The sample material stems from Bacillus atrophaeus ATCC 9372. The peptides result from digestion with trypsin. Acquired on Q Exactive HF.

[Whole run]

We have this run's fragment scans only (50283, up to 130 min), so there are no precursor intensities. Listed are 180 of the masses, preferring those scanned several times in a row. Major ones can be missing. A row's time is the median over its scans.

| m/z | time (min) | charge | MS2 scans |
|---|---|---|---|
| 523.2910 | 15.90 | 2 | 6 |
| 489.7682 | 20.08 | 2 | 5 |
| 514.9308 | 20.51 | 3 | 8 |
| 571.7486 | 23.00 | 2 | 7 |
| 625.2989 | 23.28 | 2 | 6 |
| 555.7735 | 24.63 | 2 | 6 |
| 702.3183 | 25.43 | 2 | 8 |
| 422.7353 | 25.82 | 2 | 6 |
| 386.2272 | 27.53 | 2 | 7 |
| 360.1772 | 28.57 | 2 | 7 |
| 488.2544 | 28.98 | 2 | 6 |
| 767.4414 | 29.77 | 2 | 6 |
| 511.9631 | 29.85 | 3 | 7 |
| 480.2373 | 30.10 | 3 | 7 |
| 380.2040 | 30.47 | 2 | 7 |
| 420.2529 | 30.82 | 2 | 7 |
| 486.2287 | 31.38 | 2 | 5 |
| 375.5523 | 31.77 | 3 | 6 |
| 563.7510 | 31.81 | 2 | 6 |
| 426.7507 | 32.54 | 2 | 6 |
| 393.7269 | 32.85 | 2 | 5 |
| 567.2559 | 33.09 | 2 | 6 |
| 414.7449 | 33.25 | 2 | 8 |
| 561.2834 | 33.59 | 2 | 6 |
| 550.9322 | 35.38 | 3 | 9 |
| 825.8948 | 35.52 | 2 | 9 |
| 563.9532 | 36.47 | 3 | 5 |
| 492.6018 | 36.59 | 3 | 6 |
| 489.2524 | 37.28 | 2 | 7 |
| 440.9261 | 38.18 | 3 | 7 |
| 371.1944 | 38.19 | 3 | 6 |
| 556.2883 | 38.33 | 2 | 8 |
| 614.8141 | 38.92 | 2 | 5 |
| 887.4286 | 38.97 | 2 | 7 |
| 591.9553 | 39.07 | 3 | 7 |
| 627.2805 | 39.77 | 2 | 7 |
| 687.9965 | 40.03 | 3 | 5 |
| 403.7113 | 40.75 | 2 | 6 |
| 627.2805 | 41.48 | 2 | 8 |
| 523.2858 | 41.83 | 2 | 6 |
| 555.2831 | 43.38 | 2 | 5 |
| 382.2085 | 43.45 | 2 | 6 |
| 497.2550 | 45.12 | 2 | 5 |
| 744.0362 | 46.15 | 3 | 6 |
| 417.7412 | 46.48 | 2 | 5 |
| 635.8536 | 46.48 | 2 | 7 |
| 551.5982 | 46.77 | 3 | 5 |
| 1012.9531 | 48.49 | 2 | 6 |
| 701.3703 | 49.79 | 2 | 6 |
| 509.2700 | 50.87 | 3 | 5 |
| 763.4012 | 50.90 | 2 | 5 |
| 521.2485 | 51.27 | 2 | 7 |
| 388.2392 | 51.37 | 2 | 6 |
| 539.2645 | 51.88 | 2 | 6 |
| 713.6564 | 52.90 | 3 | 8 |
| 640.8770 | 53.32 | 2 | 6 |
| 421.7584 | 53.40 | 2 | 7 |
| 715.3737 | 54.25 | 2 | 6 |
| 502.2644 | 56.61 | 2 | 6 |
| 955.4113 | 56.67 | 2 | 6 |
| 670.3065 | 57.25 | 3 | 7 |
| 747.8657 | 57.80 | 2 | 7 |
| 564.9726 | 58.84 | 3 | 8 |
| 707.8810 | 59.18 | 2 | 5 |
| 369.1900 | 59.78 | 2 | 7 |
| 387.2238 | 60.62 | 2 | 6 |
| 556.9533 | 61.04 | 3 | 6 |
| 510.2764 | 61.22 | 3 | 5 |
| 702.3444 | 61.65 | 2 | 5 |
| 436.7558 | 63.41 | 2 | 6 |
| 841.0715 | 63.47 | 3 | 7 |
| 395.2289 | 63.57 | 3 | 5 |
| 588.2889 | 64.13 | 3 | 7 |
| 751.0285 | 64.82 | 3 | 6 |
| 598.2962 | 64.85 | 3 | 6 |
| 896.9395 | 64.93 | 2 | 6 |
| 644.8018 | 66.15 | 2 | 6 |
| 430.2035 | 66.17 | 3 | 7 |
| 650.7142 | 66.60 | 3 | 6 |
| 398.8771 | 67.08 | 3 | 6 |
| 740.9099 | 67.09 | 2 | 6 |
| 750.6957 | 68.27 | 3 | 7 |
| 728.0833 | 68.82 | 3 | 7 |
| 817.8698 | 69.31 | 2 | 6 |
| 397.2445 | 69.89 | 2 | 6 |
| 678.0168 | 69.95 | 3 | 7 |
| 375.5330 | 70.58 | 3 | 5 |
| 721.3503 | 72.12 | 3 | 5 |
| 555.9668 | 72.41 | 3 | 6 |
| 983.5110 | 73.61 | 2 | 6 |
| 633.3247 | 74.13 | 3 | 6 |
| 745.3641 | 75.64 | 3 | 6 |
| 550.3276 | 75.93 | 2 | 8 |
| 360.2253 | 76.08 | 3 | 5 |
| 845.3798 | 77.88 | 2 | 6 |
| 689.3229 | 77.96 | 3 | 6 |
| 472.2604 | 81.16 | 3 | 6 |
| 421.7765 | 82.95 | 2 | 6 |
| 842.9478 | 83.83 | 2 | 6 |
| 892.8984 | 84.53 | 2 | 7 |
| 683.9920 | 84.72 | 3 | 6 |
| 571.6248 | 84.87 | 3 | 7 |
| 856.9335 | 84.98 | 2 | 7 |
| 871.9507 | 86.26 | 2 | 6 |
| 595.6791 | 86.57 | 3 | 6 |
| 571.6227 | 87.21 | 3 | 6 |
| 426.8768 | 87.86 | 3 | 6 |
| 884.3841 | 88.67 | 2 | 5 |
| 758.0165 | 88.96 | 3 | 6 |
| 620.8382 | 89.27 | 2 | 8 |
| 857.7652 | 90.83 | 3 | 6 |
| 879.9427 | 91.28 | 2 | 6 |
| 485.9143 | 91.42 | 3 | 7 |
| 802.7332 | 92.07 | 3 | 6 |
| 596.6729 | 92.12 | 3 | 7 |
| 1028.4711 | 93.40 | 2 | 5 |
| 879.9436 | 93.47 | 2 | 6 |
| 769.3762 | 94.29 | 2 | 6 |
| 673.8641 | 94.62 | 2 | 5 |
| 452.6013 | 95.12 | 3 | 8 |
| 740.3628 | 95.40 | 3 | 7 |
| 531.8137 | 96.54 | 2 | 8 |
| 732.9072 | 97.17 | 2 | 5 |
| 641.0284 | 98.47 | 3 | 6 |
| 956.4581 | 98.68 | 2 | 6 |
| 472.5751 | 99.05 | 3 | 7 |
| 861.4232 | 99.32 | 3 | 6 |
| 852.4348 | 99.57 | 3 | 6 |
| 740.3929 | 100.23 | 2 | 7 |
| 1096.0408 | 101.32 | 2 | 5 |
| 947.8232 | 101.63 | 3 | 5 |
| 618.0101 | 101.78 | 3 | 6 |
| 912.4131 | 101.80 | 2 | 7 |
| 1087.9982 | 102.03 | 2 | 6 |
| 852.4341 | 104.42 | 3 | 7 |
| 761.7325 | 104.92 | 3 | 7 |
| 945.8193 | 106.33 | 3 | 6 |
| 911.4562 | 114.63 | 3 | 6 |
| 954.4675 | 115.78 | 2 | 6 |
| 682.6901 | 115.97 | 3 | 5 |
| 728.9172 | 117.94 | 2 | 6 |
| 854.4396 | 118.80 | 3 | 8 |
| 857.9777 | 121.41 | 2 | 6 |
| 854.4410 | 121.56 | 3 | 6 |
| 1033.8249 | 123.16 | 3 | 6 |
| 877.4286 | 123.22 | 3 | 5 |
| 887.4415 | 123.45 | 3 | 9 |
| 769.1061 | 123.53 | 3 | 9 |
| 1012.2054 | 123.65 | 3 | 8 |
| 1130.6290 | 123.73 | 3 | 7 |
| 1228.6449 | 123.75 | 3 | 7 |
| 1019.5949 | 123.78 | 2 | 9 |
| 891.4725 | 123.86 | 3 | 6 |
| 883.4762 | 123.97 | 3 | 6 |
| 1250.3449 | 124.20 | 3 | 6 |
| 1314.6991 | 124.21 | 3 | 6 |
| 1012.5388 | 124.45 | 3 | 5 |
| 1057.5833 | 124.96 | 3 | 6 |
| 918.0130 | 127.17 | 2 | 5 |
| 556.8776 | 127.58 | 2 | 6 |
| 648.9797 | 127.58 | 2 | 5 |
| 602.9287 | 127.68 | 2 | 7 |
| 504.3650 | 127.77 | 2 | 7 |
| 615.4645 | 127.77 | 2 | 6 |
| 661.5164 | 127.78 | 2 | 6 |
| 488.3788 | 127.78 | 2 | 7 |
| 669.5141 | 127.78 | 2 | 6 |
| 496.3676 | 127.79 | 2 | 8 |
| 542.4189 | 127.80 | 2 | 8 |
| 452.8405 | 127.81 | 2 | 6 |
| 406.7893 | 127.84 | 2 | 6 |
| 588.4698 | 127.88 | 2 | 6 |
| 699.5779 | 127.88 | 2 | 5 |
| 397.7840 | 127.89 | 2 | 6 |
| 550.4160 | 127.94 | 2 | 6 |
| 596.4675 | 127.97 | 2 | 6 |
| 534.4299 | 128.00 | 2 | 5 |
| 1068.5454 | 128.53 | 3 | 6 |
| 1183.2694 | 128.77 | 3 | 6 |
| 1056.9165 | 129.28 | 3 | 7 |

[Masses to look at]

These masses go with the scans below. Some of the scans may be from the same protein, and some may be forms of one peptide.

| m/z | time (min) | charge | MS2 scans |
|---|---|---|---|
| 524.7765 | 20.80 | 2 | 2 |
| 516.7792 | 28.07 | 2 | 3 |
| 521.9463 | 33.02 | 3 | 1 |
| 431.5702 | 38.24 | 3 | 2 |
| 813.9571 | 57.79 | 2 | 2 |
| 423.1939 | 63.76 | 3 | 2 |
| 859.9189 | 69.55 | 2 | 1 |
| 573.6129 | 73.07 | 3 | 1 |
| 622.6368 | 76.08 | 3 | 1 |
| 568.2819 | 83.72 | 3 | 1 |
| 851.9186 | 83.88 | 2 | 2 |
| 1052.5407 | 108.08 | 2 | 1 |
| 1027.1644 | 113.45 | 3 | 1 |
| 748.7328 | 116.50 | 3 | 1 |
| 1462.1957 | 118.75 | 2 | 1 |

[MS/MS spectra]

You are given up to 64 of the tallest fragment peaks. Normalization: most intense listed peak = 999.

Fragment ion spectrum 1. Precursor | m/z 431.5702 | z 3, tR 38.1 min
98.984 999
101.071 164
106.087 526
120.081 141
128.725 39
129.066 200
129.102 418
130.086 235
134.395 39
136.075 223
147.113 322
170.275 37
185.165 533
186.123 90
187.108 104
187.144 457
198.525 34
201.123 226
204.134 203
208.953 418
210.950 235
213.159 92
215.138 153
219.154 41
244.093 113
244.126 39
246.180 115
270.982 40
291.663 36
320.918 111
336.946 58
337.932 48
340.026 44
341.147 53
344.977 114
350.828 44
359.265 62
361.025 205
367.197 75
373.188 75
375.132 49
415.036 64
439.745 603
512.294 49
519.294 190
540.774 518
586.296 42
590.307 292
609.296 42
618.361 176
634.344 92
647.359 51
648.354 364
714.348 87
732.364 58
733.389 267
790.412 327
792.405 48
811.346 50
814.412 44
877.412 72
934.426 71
Rank 1: IVSDLRNQYGK (prob. 0.99)
Ions assigned: 147.113 = y(1) +K, 204.134 = y(2) +G, 367.197 = y(3) +Y, 609.296 = y(5) +NQ, 439.745 = y(7)(2+) +LR, 540.774 = y(9)(2+) +SD, 590.307 = y(10)(2+) +V, 213.159 = b(2) +IV, 129.102 = y(1)-18, 130.086 = y(1)-17, 186.123 = y(2)-18, 187.108 = y(2)-17, 185.165 = a(2), 512.294 = int LRNQ, 101.071 = imm. Q, 136.075 = imm. Y

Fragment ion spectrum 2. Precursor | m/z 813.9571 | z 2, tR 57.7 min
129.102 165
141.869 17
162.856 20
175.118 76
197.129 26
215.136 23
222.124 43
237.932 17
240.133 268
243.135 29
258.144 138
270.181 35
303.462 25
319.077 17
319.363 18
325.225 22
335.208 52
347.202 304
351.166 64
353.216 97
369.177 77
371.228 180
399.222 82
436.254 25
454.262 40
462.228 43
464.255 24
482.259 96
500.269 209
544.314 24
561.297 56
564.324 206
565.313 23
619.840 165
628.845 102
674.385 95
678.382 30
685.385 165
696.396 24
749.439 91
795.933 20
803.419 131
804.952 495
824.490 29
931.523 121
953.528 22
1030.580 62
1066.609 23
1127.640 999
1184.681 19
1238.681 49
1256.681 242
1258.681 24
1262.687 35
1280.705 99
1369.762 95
Rank 1: EKIEPVKEIVDTAR (prob. 0.99)
Ions assigned: 175.118 = y(1) +R, 347.202 = y(3) +TA, 462.228 = y(4) +D, 561.297 = y(5) +V, 674.385 = y(6) +I, 803.419 = y(7) +E, 931.523 = y(8) +K, 1030.580 = y(9) +V, 1127.640 = y(10) +P, 564.324 = y(10)(2+), 1256.681 = y(11) +E, 628.845 = y(11)(2+), 1369.762 = y(12) +I, 685.385 = y(12)(2+), 749.439 = y(13)(2+) +K, 258.144 = b(2) +EK, 371.228 = b(3) +I, 500.269 = b(4) +E, 696.396 = b(6) +PV, 824.490 = b(7) +K, 953.528 = b(8) +E, 1066.609 = b(9) +I, 1280.705 = b(11) +VD, 1238.681 = y(11)-18, 619.840 = y(11)-18(2+), 240.133 = b(2)-18, 353.216 = b(3)-18, 482.259 = b(4)-18, 678.382 = b(6)-18, 1262.687 = b(11)-18, 804.952 = precursor-18(2+), 197.129 = int PV, 243.135 = int IE, 325.225 = int PVK, 454.262 = int EPVK

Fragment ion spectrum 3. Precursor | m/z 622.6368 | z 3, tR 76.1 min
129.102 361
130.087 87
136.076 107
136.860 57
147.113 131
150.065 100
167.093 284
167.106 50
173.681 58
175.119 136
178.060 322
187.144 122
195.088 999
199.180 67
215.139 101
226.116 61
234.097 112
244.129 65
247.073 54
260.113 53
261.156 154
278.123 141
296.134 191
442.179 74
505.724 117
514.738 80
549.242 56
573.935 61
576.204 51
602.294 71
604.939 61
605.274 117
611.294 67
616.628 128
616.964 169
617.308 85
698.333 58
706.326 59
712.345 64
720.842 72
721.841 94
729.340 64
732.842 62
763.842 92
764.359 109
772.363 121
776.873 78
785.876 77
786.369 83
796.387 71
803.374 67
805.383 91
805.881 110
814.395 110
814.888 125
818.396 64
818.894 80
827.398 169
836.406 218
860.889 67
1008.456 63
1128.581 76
Rank 1: GHTLITTDGTTLLGADNK with a calcium ion in place of two protons (+37.947 Da) (unlocalised) (prob. 0.40)
Ions assigned: 147.113 = y(1) +K, 261.156 = y(2) +N, 729.340 = y(14)(2+), 785.876 = y(15)(2+) +L, 836.406 = y(16)(2+) +T, 195.088 = b(2) +GH, 296.134 = b(3) +T, 803.374 = b(16)(2+), 129.102 = y(1)-18, 130.087 = y(1)-17, 244.129 = y(2)-17, 776.873 = y(15)-18(2+), 827.398 = y(16)-18(2+), 278.123 = b(3)-18, 167.093 = a(2), 616.628 = precursor-18(3+), 616.964 = precursor-17(3+), 187.144 = int TL-28, 215.139 = int TL

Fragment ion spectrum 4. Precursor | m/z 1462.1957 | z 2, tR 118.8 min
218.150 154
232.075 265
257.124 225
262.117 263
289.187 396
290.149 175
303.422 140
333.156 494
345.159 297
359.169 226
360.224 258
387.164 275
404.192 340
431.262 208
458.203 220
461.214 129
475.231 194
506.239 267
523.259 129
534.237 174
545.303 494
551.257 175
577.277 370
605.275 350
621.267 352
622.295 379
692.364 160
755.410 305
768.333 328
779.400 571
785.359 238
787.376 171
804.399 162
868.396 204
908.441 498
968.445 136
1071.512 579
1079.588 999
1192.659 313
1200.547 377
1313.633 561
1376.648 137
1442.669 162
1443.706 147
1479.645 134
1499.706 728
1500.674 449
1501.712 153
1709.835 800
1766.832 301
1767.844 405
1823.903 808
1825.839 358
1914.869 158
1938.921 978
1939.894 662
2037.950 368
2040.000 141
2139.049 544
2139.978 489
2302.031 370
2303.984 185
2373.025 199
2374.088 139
Rank 1: FNAAFAYTVDGGPLGELEYESFNAAAAK (prob. 0.98)
Ions assigned: 218.150 = y(2) +AK, 289.187 = y(3) +A, 360.224 = y(4) +A, 431.262 = y(5) +A, 545.303 = y(6) +N, 692.364 = y(7) +F, 779.400 = y(8) +S, 908.441 = y(9) +E, 1071.512 = y(10) +Y, 1200.547 = y(11) +E, 1313.633 = y(12) +L, 1442.669 = y(13) +E, 1499.706 = y(14) +G, 1709.835 = y(16) +PL, 1766.832 = y(17) +G, 1823.903 = y(18) +G, 1938.921 = y(19) +D, 2037.950 = y(20) +V, 2139.049 = y(21) +T, 262.117 = b(2) +FN, 333.156 = b(3) +A, 404.192 = b(4) +A, 551.257 = b(5) +F, 622.295 = b(6) +A, 785.359 = b(7) +Y, 387.164 = b(4)-17, 534.237 = b(5)-17, 605.275 = b(6)-17, 768.333 = b(7)-17, 868.396 = b(8)-18, 968.445 = b(9)-17, 257.124 = int NAA, 290.149 = int AAF, 1767.844 = y(17) iso1

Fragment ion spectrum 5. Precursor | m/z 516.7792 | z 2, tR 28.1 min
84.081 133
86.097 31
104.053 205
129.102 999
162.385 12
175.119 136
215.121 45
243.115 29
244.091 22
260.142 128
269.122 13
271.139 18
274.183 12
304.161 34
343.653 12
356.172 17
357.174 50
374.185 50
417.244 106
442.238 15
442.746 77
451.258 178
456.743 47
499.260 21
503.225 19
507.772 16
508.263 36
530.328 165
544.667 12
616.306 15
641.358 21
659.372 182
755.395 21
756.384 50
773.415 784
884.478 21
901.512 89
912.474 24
Rank 1: MKNEIIER (prob. 0.99)
Ions assigned: 175.119 = y(1) +R, 304.161 = y(2) +E, 417.244 = y(3) +I, 530.328 = y(4) +I, 659.372 = y(5) +E, 773.415 = y(6) +N, 901.512 = y(7) +K, 451.258 = y(7)(2+), 260.142 = b(2) +MK, 374.185 = b(3) +N, 503.225 = b(4) +E, 616.306 = b(5) +I, 641.358 = y(5)-18, 756.384 = y(6)-17, 884.478 = y(7)-17, 442.746 = y(7)-17(2+), 243.115 = b(2)-17, 356.172 = b(3)-18, 507.772 = precursor-18(2+), 508.263 = precursor-17(2+), 244.091 = int NE, 357.174 = int NEI, 84.081 = imm. K-17, 86.097 = imm. L/I, 104.053 = imm. M

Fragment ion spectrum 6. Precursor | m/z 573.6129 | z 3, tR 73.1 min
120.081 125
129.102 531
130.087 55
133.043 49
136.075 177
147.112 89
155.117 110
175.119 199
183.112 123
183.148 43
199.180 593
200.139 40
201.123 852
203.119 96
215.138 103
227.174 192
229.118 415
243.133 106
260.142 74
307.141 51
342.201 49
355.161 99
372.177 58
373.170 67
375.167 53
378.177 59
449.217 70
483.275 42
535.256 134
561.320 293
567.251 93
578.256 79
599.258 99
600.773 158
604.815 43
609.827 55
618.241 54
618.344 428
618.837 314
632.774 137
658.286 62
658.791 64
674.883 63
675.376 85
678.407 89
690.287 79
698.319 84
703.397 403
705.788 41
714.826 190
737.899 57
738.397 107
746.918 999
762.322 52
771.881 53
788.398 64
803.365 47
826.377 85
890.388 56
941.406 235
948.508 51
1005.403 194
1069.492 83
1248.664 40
Rank 1: IILDMKDQYYNM[Oxidation]R (prob. 0.99)
Ions assigned: 175.119 = y(1) +R, 599.258 = y(4) +YNM[Oxidation], 762.322 = y(5) +Y, 890.388 = y(6) +Q, 1005.403 = y(7) +D, 567.251 = y(8)(2+) +K, 632.774 = y(9)(2+) +M, 690.287 = y(10)(2+) +D, 803.365 = y(12)(2+) +IL, 227.174 = b(2) +II, 698.319 = y(5)-64, 826.377 = y(6)-64, 941.406 = y(7)-64, 535.256 = y(8)-64(2+), 600.773 = y(9)-64(2+), 658.286 = y(10)-64(2+), 199.180 = a(2), 136.075 = imm. Y, 658.791 = y(10)-64(2+) iso1

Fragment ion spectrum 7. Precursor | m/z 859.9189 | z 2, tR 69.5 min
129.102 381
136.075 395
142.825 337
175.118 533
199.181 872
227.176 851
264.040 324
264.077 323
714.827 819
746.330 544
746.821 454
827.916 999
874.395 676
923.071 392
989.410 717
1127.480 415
Rank 1: IILDM[Oxidation]KDQYYNMR (prob. 0.90)
Ions assigned: 175.118 = y(1) +R, 746.330 = y(5), 874.395 = y(6) +Q, 989.410 = y(7) +D, 746.821 = y(11)(2+), 227.176 = b(2) +II, 199.181 = a(2), 827.916 = precursor-64(2+), 136.075 = imm. Y

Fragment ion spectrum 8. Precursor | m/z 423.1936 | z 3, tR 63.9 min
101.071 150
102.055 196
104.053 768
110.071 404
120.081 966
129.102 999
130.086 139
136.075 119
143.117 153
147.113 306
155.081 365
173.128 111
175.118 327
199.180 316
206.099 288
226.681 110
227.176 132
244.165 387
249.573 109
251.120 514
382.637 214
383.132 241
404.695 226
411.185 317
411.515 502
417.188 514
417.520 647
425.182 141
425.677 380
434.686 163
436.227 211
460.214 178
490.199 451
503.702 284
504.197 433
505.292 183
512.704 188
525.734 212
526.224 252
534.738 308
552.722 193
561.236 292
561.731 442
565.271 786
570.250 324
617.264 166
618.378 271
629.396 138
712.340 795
Rank 1: QAMENLGIEPK with a calcium ion in place of two protons (+37.947 Da); the site is not settled (prob. 0.90)
Ions assigned: 147.113 = y(1) +K, 244.165 = y(2) +P, 404.695 = y(7)(2+), 534.738 = y(9)(2+) +ME, 129.102 = y(1)-18, 130.086 = y(1)-17, 460.214 = y(8)-18(2+), 525.734 = y(9)-18(2+), 526.224 = y(9)-17(2+), 101.071 = a(1), 417.188 = precursor-18(3+), 417.520 = precursor-17(3+), 102.055 = imm. E, 104.053 = imm. M

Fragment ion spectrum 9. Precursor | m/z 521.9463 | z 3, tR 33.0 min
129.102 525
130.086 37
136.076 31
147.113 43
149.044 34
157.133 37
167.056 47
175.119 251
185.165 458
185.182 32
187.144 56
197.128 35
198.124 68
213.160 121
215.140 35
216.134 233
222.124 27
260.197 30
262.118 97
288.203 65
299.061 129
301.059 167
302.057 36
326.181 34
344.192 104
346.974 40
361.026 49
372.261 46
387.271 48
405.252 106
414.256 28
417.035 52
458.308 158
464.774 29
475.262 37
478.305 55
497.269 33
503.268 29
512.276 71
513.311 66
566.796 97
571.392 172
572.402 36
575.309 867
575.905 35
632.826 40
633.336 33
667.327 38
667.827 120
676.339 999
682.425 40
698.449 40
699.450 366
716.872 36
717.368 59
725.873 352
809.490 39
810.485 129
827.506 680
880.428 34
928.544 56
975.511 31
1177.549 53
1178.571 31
Compared with scan 1, the neutral mass is about 271.13 Da heavier. Recurring here: that scan's b(2). Shifted by that mass, divided by the ion's charge: that scan's y(2) to 475.262 (y(4) here), y(5) to 880.428 (y(7) here), y(7)(2+) to 575.309 (y(9)(2+) here), y(9)(2+) to 676.339 (y(11)(2+) here), y(10)(2+) to 725.873 (y(12)(2+) here).
Rank 1: IVSDLRNQYGKDR (prob. 0.99)
Ions assigned: 175.119 = y(1) +R, 475.262 = y(4) +GKD, 880.428 = y(7) +NQY, 575.309 = y(9)(2+) +LR, 632.826 = y(10)(2+) +D, 676.339 = y(11)(2+) +S, 725.873 = y(12)(2+) +V, 213.160 = b(2) +IV, 566.796 = y(9)-17(2+), 667.327 = y(11)-18(2+), 667.827 = y(11)-17(2+), 716.872 = y(12)-18(2+), 185.165 = a(2), 136.076 = imm. Y, 717.368 = y(12)-18(2+) iso1
Apparently also in the isolation window: SKQQLAVLR (2+), giving 216.134 = b(2), 288.203 = y(2), 344.192 = b(3), 387.271 = y(3), 458.308 = y(4), 571.392 = y(5), 699.450 = y(6), 827.506 = y(7)

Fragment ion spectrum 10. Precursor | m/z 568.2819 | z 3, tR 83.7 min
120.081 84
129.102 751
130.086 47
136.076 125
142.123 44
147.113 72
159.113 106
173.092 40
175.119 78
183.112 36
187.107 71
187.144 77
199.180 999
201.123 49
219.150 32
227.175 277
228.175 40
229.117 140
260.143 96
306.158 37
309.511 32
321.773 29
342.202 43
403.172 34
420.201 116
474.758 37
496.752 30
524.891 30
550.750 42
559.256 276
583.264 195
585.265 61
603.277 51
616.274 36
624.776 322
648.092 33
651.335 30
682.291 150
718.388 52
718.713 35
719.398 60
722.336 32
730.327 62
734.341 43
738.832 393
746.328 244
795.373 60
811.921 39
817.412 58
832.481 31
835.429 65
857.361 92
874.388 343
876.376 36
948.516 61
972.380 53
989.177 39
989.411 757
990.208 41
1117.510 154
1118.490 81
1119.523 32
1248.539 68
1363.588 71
Compared with scan 6, the neutral mass is about 15.99 Da lighter. Recurring here: scan 6's b(2) and y(1). Shifted by that mass, divided by the ion's charge: scan 6's y(4) to 583.264, y(5) to 746.328, y(6) to 874.388, y(7) to 989.411, y(8)(2+) to 559.256.
Rank 1: IILDMKDQYYNMR (prob. 0.99)
Ions assigned: 175.119 = y(1) +R, 306.158 = y(2) +M, 420.201 = y(3) +N, 583.264 = y(4) +Y, 746.328 = y(5) +Y, 874.388 = y(6) +Q, 989.411 = y(7) +D, 1117.510 = y(8) +K, 559.256 = y(8)(2+), 1248.539 = y(9) +M, 624.776 = y(9)(2+), 682.291 = y(10)(2+) +D, 738.832 = y(11)(2+) +L, 795.373 = y(12)(2+) +I, 227.175 = b(2) +II, 403.172 = y(3)-17, 857.361 = y(6)-17, 972.380 = y(7)-17, 199.180 = a(2), 201.123 = int LD-28, 229.117 = int LD, 260.143 = int MK, 342.202 = int ILD, 136.076 = imm. Y

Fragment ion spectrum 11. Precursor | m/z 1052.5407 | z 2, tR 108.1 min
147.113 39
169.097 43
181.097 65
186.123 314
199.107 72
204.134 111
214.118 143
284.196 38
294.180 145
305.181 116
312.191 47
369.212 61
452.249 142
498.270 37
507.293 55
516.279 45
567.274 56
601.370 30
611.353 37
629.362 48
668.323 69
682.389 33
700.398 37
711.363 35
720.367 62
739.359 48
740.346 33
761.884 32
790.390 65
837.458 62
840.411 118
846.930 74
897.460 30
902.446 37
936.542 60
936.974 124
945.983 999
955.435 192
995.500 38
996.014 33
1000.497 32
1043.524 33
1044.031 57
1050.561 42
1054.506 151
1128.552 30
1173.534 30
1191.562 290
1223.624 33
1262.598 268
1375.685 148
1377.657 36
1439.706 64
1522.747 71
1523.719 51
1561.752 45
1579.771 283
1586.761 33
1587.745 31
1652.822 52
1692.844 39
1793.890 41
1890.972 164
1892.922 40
Rank 1: NVPTIGFLAHVDTATDFTGK (prob. 0.99)
Ions assigned: 147.113 = y(1) +K, 204.134 = y(2) +G, 305.181 = y(3) +T, 452.249 = y(4) +F, 567.274 = y(5) +D, 668.323 = y(6) +T, 739.359 = y(7) +A, 840.411 = y(8) +T, 955.435 = y(9) +D, 1054.506 = y(10) +V, 1191.562 = y(11) +H, 1262.598 = y(12) +A, 1375.685 = y(13) +L, 1522.747 = y(14) +F, 761.884 = y(14)(2+), 1579.771 = y(15) +G, 790.390 = y(15)(2+), 1692.844 = y(16) +I, 846.930 = y(16)(2+), 1793.890 = y(17) +T, 897.460 = y(17)(2+), 945.983 = y(18)(2+) +P, 214.118 = b(2) +NV, 1050.561 = b(10), 1652.822 = b(16), 1561.752 = y(15)-18, 936.974 = y(18)-18(2+), 507.293 = b(5)-18, 186.123 = a(2), 1043.524 = precursor-18(2+), 1044.031 = precursor-17(2+), 181.097 = int PT-18, 199.107 = int PT, 294.180 = int PTI-18, 312.191 = int PTI, 369.212 = int PTIG, 516.279 = int PTIGF, 629.362 = int PTIGFL

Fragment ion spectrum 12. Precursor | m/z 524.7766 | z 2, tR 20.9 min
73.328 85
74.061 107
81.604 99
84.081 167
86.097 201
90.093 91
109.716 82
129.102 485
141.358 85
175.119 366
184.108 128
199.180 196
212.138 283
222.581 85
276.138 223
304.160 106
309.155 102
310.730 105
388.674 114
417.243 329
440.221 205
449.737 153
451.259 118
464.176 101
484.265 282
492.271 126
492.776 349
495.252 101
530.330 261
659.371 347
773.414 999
Relative to scan 5, this peptide measures about 15.99 Da heavier. Shared peaks include that scan's y(1), y(2), y(3), y(4), y(5), y(6) and y(7)(2+). Moved by the same mass: that scan's b(2) to 276.138.
Rank 1: M[Oxidation]KNEIIER (prob. 0.99)
Ions assigned: 175.119 = y(1) +R, 304.160 = y(2) +E, 417.243 = y(3) +I, 530.330 = y(4) +I, 659.371 = y(5) +E, 773.414 = y(6) +N, 451.259 = y(7)(2+) +K, 276.138 = b(2) +M[Oxidation]K, 212.138 = b(2)-64, 492.776 = precursor-64(2+), 84.081 = imm. K-17, 86.097 = imm. L/I

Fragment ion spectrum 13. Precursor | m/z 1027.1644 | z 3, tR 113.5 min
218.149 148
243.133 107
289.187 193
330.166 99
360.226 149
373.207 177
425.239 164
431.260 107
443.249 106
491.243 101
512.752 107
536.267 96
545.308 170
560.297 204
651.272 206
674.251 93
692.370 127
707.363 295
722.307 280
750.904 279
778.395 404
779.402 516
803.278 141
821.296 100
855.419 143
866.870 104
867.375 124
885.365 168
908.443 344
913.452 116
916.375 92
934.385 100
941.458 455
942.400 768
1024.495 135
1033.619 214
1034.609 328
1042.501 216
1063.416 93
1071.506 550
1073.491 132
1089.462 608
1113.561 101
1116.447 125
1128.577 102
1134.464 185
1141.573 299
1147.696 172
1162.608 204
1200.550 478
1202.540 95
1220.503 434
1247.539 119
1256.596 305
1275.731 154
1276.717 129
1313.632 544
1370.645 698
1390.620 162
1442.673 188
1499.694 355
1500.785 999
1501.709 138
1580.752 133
Relative to scan 4, this peptide measures about 156.09 Da heavier. Recurring here: that scan's y(6), y(7), y(8), y(9), y(10), y(11), y(13) and y(14). Shifted by that mass: that scan's b(4) to 560.297 (b(5) here), b(5) to 707.363 (b(6) here), b(6) to 778.395 (b(7) here), b(7) to 941.458 (b(8) here).
Rank 1: RFNAAFAYTVDGGPLGELEYESFNAAAAK (prob. 0.99)
Ions assigned: 218.149 = y(2) +AK, 289.187 = y(3) +A, 360.226 = y(4) +A, 431.260 = y(5) +A, 545.308 = y(6) +N, 692.370 = y(7) +F, 779.402 = y(8) +S, 908.443 = y(9) +E, 1071.506 = y(10) +Y, 1200.550 = y(11) +E, 1442.673 = y(13) +EL, 1499.694 = y(14) +G, 855.419 = y(16)(2+) +PL, 560.297 = b(5), 707.363 = b(6) +F, 778.395 = b(7) +A, 941.458 = b(8) +Y, 1042.501 = b(9) +T, 1141.573 = b(10) +V, 1256.596 = b(11) +D, 1313.632 = b(12) +G, 1370.645 = b(13) +G, 1024.495 = b(9)-18, 512.752 = b(9)-18(2+), 243.133 = int EL

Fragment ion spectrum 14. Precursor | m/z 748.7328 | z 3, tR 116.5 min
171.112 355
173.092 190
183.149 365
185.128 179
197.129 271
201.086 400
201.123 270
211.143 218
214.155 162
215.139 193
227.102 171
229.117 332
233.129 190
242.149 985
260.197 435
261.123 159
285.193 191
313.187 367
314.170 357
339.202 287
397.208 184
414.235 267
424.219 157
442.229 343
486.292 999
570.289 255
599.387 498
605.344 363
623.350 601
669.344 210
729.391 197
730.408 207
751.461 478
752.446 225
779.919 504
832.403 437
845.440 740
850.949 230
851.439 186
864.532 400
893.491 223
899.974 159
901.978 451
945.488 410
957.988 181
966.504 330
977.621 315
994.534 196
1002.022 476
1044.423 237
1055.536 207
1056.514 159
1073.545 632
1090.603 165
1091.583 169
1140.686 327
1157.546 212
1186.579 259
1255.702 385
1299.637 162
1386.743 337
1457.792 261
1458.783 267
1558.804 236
Rank 1: AGIAEIMTAMDYLIKHPEIK (prob. 0.99)
Ions assigned: 260.197 = y(2) +IK, 486.292 = y(4) +PE, 623.350 = y(5) +H, 864.532 = y(7) +IK, 977.621 = y(8) +L, 1140.686 = y(9) +Y, 1255.702 = y(10) +D, 1386.743 = y(11) +M, 1457.792 = y(12) +A, 729.391 = y(12)(2+), 779.919 = y(13)(2+) +T, 845.440 = y(14)(2+) +M, 901.978 = y(15)(2+) +I, 966.504 = y(16)(2+) +E, 1002.022 = y(17)(2+) +A, 242.149 = b(3) +AGI, 313.187 = b(4) +A, 442.229 = b(5) +E, 605.344 = y(5)-18, 957.988 = y(16)-17(2+), 424.219 = b(5)-18, 214.155 = a(3), 285.193 = a(4), 414.235 = a(5), 171.112 = int GI, 173.092 = int TA, 185.128 = int IA, 201.086 = int AE, 227.102 = int PE, 314.170 = int IAE, 1458.783 = y(12) iso1

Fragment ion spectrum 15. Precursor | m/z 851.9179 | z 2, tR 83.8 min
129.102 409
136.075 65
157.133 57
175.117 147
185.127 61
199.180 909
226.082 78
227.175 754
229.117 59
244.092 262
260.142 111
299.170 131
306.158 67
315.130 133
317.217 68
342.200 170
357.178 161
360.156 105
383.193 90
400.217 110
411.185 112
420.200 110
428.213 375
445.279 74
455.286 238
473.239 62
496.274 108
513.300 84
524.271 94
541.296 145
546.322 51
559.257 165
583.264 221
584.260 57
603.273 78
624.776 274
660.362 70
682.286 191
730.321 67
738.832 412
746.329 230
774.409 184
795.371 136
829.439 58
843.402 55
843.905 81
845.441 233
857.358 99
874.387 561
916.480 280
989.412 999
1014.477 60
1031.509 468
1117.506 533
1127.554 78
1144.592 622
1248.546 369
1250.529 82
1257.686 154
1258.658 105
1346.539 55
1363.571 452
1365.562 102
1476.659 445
The same neutral mass as scan 10, at another charge and at about the same time. Recurring here: that scan's y(7), y(8), y(8)(2+), y(9), y(9)(2+), y(10)(2+), y(11)(2+) and y(12)(2+).
Rank 1: IILDMKDQYYNMR (prob. 0.99)
Ions assigned: 175.117 = y(1) +R, 306.158 = y(2) +M, 420.200 = y(3) +N, 583.264 = y(4) +Y, 746.329 = y(5) +Y, 874.387 = y(6) +Q, 989.412 = y(7) +D, 1117.506 = y(8) +K, 559.257 = y(8)(2+), 1248.546 = y(9) +M, 624.776 = y(9)(2+), 1363.571 = y(10) +D, 682.286 = y(10)(2+), 1476.659 = y(11) +L, 738.832 = y(11)(2+), 795.371 = y(12)(2+) +I, 227.175 = b(2) +II, 455.286 = b(4) +LD, 829.439 = b(7) +MKD, 857.358 = y(6)-17, 1346.539 = y(10)-17, 730.321 = y(11)-17(2+), 199.180 = a(2), 843.402 = precursor-17(2+), 229.117 = int LD, 244.092 = int DQ, 260.142 = int MK, 342.200 = int ILD, 360.156 = int LDM, 473.239 = int ILDM, 136.075 = imm. Y, 843.905 = precursor-17(2+) iso1

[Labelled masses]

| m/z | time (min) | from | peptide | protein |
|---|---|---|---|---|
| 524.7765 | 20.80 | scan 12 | M[Oxidation]KNEIIER | pepT |
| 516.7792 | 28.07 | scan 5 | MKNEIIER | pepT |
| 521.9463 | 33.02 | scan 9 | IVSDLRNQYGKDR | pepT |
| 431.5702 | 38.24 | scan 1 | IVSDLRNQYGK | pepT |
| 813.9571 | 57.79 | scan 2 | EKIEPVKEIVDTAR | pepT |
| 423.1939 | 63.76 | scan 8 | QAMENLGIEPK + a calcium ion in place of two protons (+37.947 Da) (site open) | pepT |
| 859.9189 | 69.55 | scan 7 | IILDM[Oxidation]KDQYYNMR | pepT |
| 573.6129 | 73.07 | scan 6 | IILDMKDQYYNM[Oxidation]R | pepT |
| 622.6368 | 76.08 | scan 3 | GHTLITTDGTTLLGADNK + a calcium ion in place of two protons (+37.947 Da) (site open) (only a guess) | pepT, if the peptide is right |
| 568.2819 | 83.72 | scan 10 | IILDMKDQYYNMR | pepT |
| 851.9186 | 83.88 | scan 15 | IILDMKDQYYNMR | pepT |
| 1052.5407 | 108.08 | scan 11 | NVPTIGFLAHVDTATDFTGK | pepT |
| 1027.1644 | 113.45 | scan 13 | RFNAAFAYTVDGGPLGELEYESFNAAAAK | pepT |
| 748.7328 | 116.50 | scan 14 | AGIAEIMTAMDYLIKHPEIK | pepT |
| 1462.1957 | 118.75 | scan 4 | FNAAFAYTVDGGPLGELEYESFNAAAAK | pepT |

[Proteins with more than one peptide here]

- Scans 1, 2, 4, 5, 6, 7, 8, 9, 10, 11, 12, 13, 14 and 15: 10 peptides of Peptidase T (pepT, A0ABM5M2F4). These scans cover residues 1-8, 70-89, 145-164, 189-217 and 300-350 of its 410 residues. Scan 3 may belong here too.